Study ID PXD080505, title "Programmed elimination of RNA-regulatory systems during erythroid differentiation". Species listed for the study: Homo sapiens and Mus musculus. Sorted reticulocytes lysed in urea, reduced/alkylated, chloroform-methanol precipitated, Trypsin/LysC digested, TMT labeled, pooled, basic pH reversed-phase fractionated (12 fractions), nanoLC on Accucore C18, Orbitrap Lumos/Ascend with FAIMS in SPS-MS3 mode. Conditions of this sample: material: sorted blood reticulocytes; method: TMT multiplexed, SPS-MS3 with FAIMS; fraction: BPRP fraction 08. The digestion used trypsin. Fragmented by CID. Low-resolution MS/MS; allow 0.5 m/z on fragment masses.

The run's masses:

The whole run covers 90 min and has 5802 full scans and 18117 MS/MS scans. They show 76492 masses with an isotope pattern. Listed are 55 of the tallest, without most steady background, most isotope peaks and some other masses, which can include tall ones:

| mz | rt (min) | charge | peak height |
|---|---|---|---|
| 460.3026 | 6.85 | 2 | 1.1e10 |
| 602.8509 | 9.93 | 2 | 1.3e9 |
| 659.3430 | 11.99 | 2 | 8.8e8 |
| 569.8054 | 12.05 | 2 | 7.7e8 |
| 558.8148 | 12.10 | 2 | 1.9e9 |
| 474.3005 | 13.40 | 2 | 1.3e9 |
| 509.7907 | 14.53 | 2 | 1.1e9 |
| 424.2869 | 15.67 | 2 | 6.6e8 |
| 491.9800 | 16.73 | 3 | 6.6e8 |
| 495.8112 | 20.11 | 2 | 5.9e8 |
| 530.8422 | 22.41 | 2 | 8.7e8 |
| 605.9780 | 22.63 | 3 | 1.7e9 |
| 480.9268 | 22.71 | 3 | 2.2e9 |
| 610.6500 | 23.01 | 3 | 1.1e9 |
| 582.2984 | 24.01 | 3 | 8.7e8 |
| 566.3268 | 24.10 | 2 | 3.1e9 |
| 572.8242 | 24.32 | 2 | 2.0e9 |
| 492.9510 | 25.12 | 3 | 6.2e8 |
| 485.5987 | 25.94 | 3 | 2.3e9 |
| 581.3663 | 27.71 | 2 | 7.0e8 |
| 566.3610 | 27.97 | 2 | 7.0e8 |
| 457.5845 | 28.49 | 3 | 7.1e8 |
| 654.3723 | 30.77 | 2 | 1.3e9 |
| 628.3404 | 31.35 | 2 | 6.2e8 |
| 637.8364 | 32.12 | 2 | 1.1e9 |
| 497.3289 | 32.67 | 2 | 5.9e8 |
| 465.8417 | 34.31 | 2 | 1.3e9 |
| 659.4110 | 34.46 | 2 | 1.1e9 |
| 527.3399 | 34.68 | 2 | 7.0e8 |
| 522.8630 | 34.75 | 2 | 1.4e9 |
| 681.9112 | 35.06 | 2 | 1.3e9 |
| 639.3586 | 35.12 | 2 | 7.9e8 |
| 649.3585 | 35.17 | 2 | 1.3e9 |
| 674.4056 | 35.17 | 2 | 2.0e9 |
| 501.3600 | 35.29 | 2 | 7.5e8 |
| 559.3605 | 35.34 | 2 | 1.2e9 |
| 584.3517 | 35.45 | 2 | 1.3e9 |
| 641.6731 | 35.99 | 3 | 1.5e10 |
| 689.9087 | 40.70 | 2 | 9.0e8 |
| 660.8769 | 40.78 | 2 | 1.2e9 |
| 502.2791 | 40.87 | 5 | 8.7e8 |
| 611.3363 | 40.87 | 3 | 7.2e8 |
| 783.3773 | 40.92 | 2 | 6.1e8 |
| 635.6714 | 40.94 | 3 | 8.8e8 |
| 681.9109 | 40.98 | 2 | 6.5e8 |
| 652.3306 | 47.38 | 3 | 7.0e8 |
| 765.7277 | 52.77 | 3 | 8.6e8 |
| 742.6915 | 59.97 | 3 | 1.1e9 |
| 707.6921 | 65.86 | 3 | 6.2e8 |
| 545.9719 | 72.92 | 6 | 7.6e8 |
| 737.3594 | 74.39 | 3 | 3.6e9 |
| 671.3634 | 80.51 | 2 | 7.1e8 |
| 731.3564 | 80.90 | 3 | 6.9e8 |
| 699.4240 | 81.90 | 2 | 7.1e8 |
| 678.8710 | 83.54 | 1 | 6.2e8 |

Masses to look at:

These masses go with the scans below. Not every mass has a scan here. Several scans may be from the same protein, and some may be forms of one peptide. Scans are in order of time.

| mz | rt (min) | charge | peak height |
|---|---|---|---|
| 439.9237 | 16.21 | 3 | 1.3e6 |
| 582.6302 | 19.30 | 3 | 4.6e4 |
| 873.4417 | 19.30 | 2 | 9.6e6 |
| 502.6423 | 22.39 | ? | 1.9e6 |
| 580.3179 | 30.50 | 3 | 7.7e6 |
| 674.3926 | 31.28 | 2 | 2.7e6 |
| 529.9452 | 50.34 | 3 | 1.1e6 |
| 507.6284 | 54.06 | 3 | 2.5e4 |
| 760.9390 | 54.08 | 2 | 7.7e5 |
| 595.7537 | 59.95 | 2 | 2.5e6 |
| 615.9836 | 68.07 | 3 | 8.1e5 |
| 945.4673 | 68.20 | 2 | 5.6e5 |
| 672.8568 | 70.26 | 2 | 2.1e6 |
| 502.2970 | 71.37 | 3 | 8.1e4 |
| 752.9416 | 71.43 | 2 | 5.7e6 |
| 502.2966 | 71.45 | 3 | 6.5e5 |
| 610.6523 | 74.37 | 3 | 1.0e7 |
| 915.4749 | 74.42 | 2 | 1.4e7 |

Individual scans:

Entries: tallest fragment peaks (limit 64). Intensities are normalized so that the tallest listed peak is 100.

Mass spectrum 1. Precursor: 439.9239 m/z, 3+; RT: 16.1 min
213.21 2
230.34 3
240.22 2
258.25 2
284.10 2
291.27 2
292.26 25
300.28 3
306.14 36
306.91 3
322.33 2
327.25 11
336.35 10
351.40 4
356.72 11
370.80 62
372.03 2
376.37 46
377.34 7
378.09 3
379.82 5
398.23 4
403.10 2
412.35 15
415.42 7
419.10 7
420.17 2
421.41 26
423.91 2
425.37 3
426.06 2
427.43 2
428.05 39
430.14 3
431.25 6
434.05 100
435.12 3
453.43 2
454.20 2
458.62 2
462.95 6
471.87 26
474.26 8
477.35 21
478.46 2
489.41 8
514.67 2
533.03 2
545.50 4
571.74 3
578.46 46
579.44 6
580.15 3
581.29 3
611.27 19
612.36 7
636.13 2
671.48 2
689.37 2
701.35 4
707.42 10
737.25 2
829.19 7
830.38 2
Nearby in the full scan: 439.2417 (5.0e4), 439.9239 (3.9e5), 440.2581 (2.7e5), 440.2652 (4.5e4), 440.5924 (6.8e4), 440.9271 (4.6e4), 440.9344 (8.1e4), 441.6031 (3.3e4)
Marked peaks: y1 +K(tmt) 376.37 | y2 +T 477.35 | y3 +T 578.46 | y4 +E 707.42 | b2 +(tmt)-FP 474.26 | b3 +H 611.27 | b3 2+ 306.14 | b4 2+ +E 370.80 | b5 2+ +T 421.41 | b5-H2O 2+ 412.35 | p-H2O 3+ 434.05 | y2 iso1 478.46 | y3 iso1 579.44 | b3 iso1 612.36
Sequences that fit:
  (tmt)-FPHETTK(tmt)	0.99
From: Superkiller complex protein 3 (Skic3, F8VPK0)

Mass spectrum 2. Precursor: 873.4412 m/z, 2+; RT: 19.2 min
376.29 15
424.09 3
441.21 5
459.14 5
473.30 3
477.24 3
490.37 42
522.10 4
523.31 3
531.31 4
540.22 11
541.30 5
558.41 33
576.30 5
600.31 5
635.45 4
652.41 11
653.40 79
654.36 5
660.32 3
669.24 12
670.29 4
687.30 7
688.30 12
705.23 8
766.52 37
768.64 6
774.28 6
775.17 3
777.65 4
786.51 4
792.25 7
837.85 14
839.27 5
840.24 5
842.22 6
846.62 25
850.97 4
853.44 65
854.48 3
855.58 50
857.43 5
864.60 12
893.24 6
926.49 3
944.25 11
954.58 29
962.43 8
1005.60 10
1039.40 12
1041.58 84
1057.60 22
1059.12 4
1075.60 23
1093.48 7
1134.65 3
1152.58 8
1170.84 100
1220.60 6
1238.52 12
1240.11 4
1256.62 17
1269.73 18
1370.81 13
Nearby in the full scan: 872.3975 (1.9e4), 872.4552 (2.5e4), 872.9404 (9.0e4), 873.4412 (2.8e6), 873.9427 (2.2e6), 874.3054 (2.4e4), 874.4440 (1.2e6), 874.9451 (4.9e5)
Marked peaks: y2 +NK(tmt) 490.37 | y3 +Y 653.40 | y4 +L 766.52 | y5 +S 853.44 | y6 +T 954.58 | y7 +S 1041.58 | y8 +E 1170.84 | y9 +V 1269.73 | y10 +T 1370.81 | y12 2+ +SN 786.51 | b5 477.24 | b6 +V 576.30 | b7 +E 705.23 | b8 +S 792.25 | b11 +TSL 1093.48 | b12 +Y 1256.62 | y2-NH3 473.30 | y8-H2O 1152.58 | b5-H2O 459.14 | b6-H2O 558.41 | b7-H2O 687.30 | b7-NH3 688.30 | b8-H2O 774.28 | b10-H2O 962.43 | b11-H2O 1075.60 | b12-H2O 1238.52 | y1 or b4 376.29 | p-H2O 2+ 864.60 | y3 iso1 654.36 | b8-H2O iso1 775.17 | y5 iso1 854.48
Sequences that fit:
  SSSNTVESTSLYNK(tmt)	0.99
From: Bifunctional glutamate/proline--tRNA ligase (Eprs1, Q8CGC7)

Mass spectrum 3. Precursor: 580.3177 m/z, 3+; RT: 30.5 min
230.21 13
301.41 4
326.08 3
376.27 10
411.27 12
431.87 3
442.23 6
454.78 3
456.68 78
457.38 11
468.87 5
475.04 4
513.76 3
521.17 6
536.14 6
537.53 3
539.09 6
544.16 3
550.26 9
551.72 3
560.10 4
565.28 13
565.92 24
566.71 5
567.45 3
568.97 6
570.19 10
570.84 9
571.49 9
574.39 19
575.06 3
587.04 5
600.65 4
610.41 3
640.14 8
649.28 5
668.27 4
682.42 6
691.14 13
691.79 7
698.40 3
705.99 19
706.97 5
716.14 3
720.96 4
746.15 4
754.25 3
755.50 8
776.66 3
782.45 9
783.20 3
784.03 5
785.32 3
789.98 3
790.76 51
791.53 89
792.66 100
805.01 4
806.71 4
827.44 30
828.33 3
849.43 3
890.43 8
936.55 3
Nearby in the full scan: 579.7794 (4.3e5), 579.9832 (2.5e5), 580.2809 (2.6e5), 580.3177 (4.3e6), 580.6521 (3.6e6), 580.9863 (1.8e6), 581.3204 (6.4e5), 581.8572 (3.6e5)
Marked peaks: y1 +K(tmt) 376.27 | y5 890.43 | y8 2+ +QQE(na) 649.28 | y9 2+ +I 705.99 | b2 +(tmt)-VI 442.23 | b3 +Q 570.19 | b4 +Q 698.40 | b5 +E(na) 849.43 | b6 +S 936.55 | b7 2+ +Y 550.26 | p-H2O 3+ 574.39
Sequences that fit:
  (tmt)-VIQQESYTYK(tmt), carrying a sodium ion in place of a proton (+21.982 Da) at an undetermined site	0.40
From: Eukaryotic translation initiation factor 3 subunit E (Eif3e, P60229), if the peptide is right

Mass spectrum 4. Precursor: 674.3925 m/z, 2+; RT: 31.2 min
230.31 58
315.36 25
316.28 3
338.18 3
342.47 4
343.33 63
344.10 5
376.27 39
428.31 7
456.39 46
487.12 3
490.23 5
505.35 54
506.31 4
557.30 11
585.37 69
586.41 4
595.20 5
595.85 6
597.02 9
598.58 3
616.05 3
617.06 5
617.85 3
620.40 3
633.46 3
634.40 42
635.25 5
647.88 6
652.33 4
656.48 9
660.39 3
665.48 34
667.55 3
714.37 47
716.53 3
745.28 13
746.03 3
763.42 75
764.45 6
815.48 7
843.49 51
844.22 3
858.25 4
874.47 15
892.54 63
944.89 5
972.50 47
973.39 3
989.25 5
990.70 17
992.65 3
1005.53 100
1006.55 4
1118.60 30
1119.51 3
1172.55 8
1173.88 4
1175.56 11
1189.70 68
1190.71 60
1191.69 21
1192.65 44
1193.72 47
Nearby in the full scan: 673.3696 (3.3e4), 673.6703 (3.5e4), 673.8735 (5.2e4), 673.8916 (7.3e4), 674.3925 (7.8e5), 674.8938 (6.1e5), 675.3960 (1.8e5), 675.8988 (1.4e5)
Marked peaks: y1 +K(tmt) 376.27 | y2 +E 505.35 | y3 +E 634.40 | y4 +E 763.42 | y5 +E 892.54 | y6 +L 1005.53 | b1 +(tmt)-L 343.33 | b2 +L 456.39 | b3 +E 585.37 | b4 +E 714.37 | b5 +E 843.49 | b6 +E 972.50 | y5-H2O 874.47 | a1 315.36 | a2 428.31 | a3 557.30 | a5 815.48 | p-H2O 2+ 665.48 | y2 iso1 506.31 | b3 iso1 586.41 | y3 iso1 635.25 | y4 iso1 764.45 | b6 iso1 973.39 | y6 iso1 1006.55
Sequences that fit:
  (tmt)-LLEEEEK(tmt)	0.50
  (tmt)-LIEEEEK(tmt)	0.50
From: Isoform 4 of Cytospin-B (Specc1, Q5SXY1-3) (or a close relative)

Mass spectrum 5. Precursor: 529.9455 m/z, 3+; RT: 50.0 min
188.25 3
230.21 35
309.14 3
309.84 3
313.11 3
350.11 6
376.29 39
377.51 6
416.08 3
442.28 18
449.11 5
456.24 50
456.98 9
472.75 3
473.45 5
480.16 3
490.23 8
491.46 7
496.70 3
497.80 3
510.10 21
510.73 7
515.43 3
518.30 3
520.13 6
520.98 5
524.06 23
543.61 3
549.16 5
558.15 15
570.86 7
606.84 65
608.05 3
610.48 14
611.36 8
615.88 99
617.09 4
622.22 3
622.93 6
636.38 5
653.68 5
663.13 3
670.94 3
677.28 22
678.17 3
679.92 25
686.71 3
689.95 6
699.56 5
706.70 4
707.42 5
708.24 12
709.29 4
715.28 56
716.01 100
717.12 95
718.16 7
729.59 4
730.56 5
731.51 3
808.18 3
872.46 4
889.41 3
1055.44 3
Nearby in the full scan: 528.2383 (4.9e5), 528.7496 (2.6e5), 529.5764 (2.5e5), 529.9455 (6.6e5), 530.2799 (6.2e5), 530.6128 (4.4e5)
Marked peaks: none made
Sequences that fit: no confident match

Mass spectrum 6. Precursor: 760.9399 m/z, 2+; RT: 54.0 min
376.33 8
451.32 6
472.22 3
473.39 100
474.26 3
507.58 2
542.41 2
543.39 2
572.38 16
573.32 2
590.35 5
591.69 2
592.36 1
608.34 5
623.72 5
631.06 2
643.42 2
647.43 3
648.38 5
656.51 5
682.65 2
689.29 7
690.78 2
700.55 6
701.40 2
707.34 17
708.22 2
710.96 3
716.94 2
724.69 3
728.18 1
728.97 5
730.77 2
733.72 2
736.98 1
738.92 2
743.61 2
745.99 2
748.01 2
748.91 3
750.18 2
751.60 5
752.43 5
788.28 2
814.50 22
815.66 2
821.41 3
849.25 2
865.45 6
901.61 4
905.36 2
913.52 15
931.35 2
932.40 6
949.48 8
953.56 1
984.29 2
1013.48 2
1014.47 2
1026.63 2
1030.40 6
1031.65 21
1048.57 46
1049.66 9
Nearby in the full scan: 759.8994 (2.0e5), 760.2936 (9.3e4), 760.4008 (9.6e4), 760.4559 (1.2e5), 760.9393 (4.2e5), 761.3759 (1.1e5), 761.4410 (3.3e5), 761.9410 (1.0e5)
Marked peaks: y1 +K(tmt) 376.33 | y2 +P 473.39 | y3 +V 572.38 | y4 +Q 700.55 | y5 +N 814.50 | y6 +V 913.52 | b5 608.34 | b6 +V 707.34 | b7 +N 821.41 | b8 +Q 949.48 | b9 +V 1048.57 | b5-H2O 590.35 | b6-H2O 689.29 | b8-NH3 932.40 | b9-NH3 1031.65 | y2 iso1 474.26 | y3 iso1 573.32 | y4 iso1 701.40 | b6 iso1 708.22 | y5 iso1 815.66 | b9 iso1 1049.66
Sequences that fit:
  FLM(ox)SLVNQVPK(tmt)	0.99
From: Eukaryotic translation initiation factor 3 subunit F (Eif3f, Q9DCH4)

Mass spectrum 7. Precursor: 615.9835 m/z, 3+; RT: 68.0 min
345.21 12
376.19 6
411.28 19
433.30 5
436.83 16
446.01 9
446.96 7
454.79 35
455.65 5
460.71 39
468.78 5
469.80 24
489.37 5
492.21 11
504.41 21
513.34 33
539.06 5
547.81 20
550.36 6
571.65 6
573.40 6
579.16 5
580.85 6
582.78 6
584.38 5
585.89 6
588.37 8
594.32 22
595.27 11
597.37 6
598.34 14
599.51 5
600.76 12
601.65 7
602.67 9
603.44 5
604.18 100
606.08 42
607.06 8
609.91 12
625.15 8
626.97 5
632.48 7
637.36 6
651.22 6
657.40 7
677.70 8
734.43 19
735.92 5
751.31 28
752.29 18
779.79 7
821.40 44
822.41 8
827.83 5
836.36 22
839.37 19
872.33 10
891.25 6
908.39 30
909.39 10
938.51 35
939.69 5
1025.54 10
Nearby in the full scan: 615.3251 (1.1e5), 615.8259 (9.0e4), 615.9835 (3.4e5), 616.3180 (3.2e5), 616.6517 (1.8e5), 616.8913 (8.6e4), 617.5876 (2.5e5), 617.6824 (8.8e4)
Marked peaks: y3 +GLR 345.21 | y4 +M(ox) 492.21 | y5 +N 606.08 | y6 +Q 734.43 | y7 +S 821.40 | y7 2+ 411.28 | y8 +S 908.39 | y8 2+ 454.79 | b3 +(tmt)-FLF 637.36 | b5 +DS 839.37 | b6 +V 938.51 | b7 +S 1025.54 | b7 2+ 513.34 | b11 2+ 751.31 | b13 2+ +GL 836.36 | y9 2+ or b7-H2O 2+ 504.41 | y10 2+ or b8-H2O 2+ 547.81 | p-H2O 3+ 609.91 | y5 iso1 607.06 | y7 iso1 822.41 | y8 iso1 909.39 | b6 iso1 939.69
Sequences that fit:
  (tmt)-FLFDSVSSQNM(ox)GLR	0.99
From: Importin-5 (Ipo5, Q8BKC5)

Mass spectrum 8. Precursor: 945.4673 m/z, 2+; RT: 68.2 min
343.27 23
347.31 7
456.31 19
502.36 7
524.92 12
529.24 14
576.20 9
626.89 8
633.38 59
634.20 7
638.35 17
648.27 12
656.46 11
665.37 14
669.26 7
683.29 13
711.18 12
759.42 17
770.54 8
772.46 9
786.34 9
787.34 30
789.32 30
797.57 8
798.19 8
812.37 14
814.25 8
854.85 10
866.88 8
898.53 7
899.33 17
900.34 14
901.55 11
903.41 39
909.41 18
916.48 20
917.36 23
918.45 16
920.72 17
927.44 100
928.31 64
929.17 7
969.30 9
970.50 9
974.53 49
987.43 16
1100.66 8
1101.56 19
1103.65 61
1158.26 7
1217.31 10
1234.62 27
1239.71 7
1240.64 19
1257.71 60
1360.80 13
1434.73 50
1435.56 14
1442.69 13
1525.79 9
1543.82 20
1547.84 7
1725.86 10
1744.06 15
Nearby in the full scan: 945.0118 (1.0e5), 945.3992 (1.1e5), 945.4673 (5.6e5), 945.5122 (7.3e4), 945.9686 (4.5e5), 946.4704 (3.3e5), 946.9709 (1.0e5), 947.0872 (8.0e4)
Marked peaks: y3 +SLQ 347.31 | y6 +GAT 576.20 | y7 +G 633.38 | y9 +GV 789.32 | y10 +N 903.41 | y11 +A 974.53 | y12 +E 1103.65 | y13 +M 1234.62 | y15 +SL 1434.73 | y16 +I 1547.84 | b3 +NEV 343.27 | b4 +I 456.31 | b6 +SL 656.46 | b7 +M 787.34 | b8 +E 916.48 | b9 +A 987.43 | b10 +N 1101.56 | b12 +GV 1257.71 | b15 +GGA 1442.69 | b16 +T 1543.82 | y5-NH3 502.36 | y9-NH3 772.46 | b6-H2O 638.35 | b7-NH3 770.54 | b8-H2O 898.53 | b8-NH3 899.33 | b9-NH3 970.50 | b12-H2O 1239.71 | b12-NH3 1240.64 | b16-H2O 1525.79 | b18-H2O 1725.86 | a7 759.42 | y7 iso1 634.20 | y15 iso1 1435.56
Sequences that fit:
  NEVISLMEANGVGGATSLQ	0.99
From: Cyclin-dependent kinase 4 inhibitor C (Cdkn2c, Q60772)

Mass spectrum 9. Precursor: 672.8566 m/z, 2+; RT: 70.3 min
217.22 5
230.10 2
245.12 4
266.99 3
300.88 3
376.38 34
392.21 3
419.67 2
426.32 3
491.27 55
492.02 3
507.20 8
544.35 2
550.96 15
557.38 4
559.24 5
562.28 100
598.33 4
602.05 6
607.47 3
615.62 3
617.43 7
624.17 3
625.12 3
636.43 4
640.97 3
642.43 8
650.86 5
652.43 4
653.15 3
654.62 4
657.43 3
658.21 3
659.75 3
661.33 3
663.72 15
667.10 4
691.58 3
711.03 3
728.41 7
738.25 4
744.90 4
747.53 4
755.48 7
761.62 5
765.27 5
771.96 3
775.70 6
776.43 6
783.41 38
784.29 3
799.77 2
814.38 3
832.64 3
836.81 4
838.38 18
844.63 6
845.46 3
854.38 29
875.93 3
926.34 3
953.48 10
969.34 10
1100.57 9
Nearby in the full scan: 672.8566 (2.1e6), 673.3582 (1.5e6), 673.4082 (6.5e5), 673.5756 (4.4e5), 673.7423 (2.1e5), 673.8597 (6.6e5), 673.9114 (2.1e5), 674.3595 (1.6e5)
Marked peaks: y1 +K(tmt) 376.38 | y2 +D 491.27 | y3 +A 562.28 | y5 +YL 838.38 | y5 2+ 419.67 | y6 +D 953.48 | y7 +F 1100.57 | y7 2+ 550.96 | b2 +ML 245.12 | b3 +F 392.21 | b4 +D 507.20 | b6 +YL 783.41 | b7 +A 854.38 | b8 +D 969.34 | y3-H2O 544.35 | y4-H2O 657.43 | b6-H2O 765.27 | p-H2O 2+ 663.72 | b6 iso1 784.29
Sequences that fit:
  MLFDYLADK(tmt)	0.99
From: Eukaryotic translation initiation factor 3 subunit E (Eif3e, P60229)

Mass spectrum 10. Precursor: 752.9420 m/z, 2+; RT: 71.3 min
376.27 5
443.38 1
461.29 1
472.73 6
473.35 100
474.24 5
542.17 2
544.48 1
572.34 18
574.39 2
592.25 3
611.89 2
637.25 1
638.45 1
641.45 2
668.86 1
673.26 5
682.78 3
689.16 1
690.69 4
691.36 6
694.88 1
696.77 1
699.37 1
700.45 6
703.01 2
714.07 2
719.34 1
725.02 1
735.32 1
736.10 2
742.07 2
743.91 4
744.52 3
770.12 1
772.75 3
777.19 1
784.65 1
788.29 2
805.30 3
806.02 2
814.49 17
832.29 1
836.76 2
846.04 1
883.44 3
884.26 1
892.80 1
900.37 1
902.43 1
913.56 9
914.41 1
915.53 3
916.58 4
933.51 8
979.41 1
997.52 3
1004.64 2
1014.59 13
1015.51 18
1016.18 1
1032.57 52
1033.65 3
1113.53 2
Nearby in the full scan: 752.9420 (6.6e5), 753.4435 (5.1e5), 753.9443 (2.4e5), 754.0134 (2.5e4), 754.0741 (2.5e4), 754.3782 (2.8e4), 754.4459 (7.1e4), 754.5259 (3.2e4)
Against scan 6, this peptide measures about 16.00 Da lighter. Shared peaks include scan 6's y1, y2, y3, y4, y5 and y6. Moved by the same mass: scan 6's b5 to 592.25, b6 to 691.36, b7 to 805.30, b8 to 933.51, b9 to 1032.57.
Marked peaks: y1 +K(tmt) 376.27 | y2 +P 473.35 | y3 +V 572.34 | y4 +Q 700.45 | y5 +N 814.49 | y6 +V 913.56 | b5 592.25 | b6 +V 691.36 | b7 +N 805.30 | b8 +Q 933.51 | b9 +V 1032.57 | b8-H2O 915.53 | b8-NH3 916.58 | b9-H2O 1014.59 | b9-NH3 1015.51 | a9 1004.64 | p-H2O 2+ 743.91 | y2 iso1 474.24 | y6 iso1 914.41 | b9 iso1 1033.65
Sequences that fit:
  FLMSLVNQVPK(tmt)	0.99
From: Eukaryotic translation initiation factor 3 subunit F (Eif3f, Q9DCH4)

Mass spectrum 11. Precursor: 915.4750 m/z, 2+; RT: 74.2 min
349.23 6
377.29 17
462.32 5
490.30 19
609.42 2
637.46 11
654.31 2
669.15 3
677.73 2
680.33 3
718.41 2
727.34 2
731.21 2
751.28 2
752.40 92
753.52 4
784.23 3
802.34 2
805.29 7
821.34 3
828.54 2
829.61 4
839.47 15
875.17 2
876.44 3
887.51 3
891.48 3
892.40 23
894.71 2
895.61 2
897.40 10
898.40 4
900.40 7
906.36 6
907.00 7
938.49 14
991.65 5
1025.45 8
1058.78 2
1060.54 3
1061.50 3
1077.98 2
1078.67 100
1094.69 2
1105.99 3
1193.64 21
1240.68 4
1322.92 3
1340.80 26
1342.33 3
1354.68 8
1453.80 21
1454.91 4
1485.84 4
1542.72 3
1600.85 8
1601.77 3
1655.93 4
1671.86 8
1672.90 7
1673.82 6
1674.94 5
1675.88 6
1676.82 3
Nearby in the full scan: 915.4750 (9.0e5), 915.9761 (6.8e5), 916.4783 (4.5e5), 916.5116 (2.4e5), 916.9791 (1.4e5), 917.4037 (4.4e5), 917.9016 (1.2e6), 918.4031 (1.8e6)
Compared with scan 7, the neutral mass is about 15.99 Da lighter. Shared peaks include scan 7's b3, b5, b6 and b7. Moved by the same mass: that scan's y6 to 718.41, y7 to 805.29, y8 to 892.40.
Marked peaks: y6 718.41 | y7 +S 805.29 | y8 +S 892.40 | y9 +V 991.65 | y10 +S 1078.67 | y11 +D 1193.64 | y12 +F 1340.80 | y13 +L 1453.80 | y13 2+ 727.34 | b1 +(tmt)-F 377.29 | b2 +L 490.30 | b3 +F 637.46 | b4 +D 752.40 | b5 +S 839.47 | b6 +V 938.49 | b7 +S 1025.45 | b9 +SQ 1240.68 | b10 +N 1354.68 | b11 +M 1485.84 | b12 +G 1542.72 | b13 +L 1655.93 | y10-H2O 1060.54 | b5-H2O 821.34 | b8-H2O 1094.69 | a1 349.23 | a2 462.32 | a3 609.42 | b4 iso1 753.52 | y13 iso1 1454.91
Sequences that fit:
  (tmt)-FLFDSVSSQNMGLR	0.99
From: Importin-5 (Ipo5, Q8BKC5)

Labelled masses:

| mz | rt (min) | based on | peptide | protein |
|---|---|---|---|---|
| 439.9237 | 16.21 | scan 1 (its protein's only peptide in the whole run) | (tmt)-FPHETTK(tmt) | Skic3 (rests on one peptide) |
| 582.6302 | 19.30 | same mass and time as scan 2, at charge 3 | SSSNTVESTSLYNK(tmt) | Eprs1 |
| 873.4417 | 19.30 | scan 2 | SSSNTVESTSLYNK(tmt) | Eprs1 |
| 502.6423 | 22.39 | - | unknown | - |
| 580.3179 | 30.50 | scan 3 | (tmt)-VIQQESYTYK(tmt) with a sodium ion in place of a proton (+21.982 Da); the site is not settled (only a guess) | Eif3e, if the peptide is right |
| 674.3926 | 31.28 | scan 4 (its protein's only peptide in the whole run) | (tmt)-LLEEEEK(tmt) (I or L uncertain) | Specc1 (or a close relative) (rests on one peptide) |
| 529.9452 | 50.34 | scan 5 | unknown | - |
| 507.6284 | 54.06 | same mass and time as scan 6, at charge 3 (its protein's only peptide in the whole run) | FLM(ox)SLVNQVPK(tmt) | Eif3f (rests on one peptide) |
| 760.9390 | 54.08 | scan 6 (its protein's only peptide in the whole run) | FLM(ox)SLVNQVPK(tmt) | Eif3f (rests on one peptide) |
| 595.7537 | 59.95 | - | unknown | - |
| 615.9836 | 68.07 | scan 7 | (tmt)-FLFDSVSSQNM(ox)GLR | Ipo5 |
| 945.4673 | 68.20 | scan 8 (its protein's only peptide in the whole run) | NEVISLMEANGVGGATSLQ | Cdkn2c (rests on one peptide) |
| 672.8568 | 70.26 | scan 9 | MLFDYLADK(tmt) | Eif3e |
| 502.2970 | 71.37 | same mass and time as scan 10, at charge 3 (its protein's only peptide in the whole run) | FLMSLVNQVPK(tmt) | Eif3f (rests on one peptide) |
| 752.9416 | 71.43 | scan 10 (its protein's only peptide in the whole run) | FLMSLVNQVPK(tmt) | Eif3f (rests on one peptide) |
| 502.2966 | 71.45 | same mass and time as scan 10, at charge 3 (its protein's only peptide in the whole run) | FLMSLVNQVPK(tmt) | Eif3f (rests on one peptide) |
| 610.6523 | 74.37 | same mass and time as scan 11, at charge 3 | (tmt)-FLFDSVSSQNMGLR | Ipo5 |
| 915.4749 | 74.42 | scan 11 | (tmt)-FLFDSVSSQNMGLR | Ipo5 |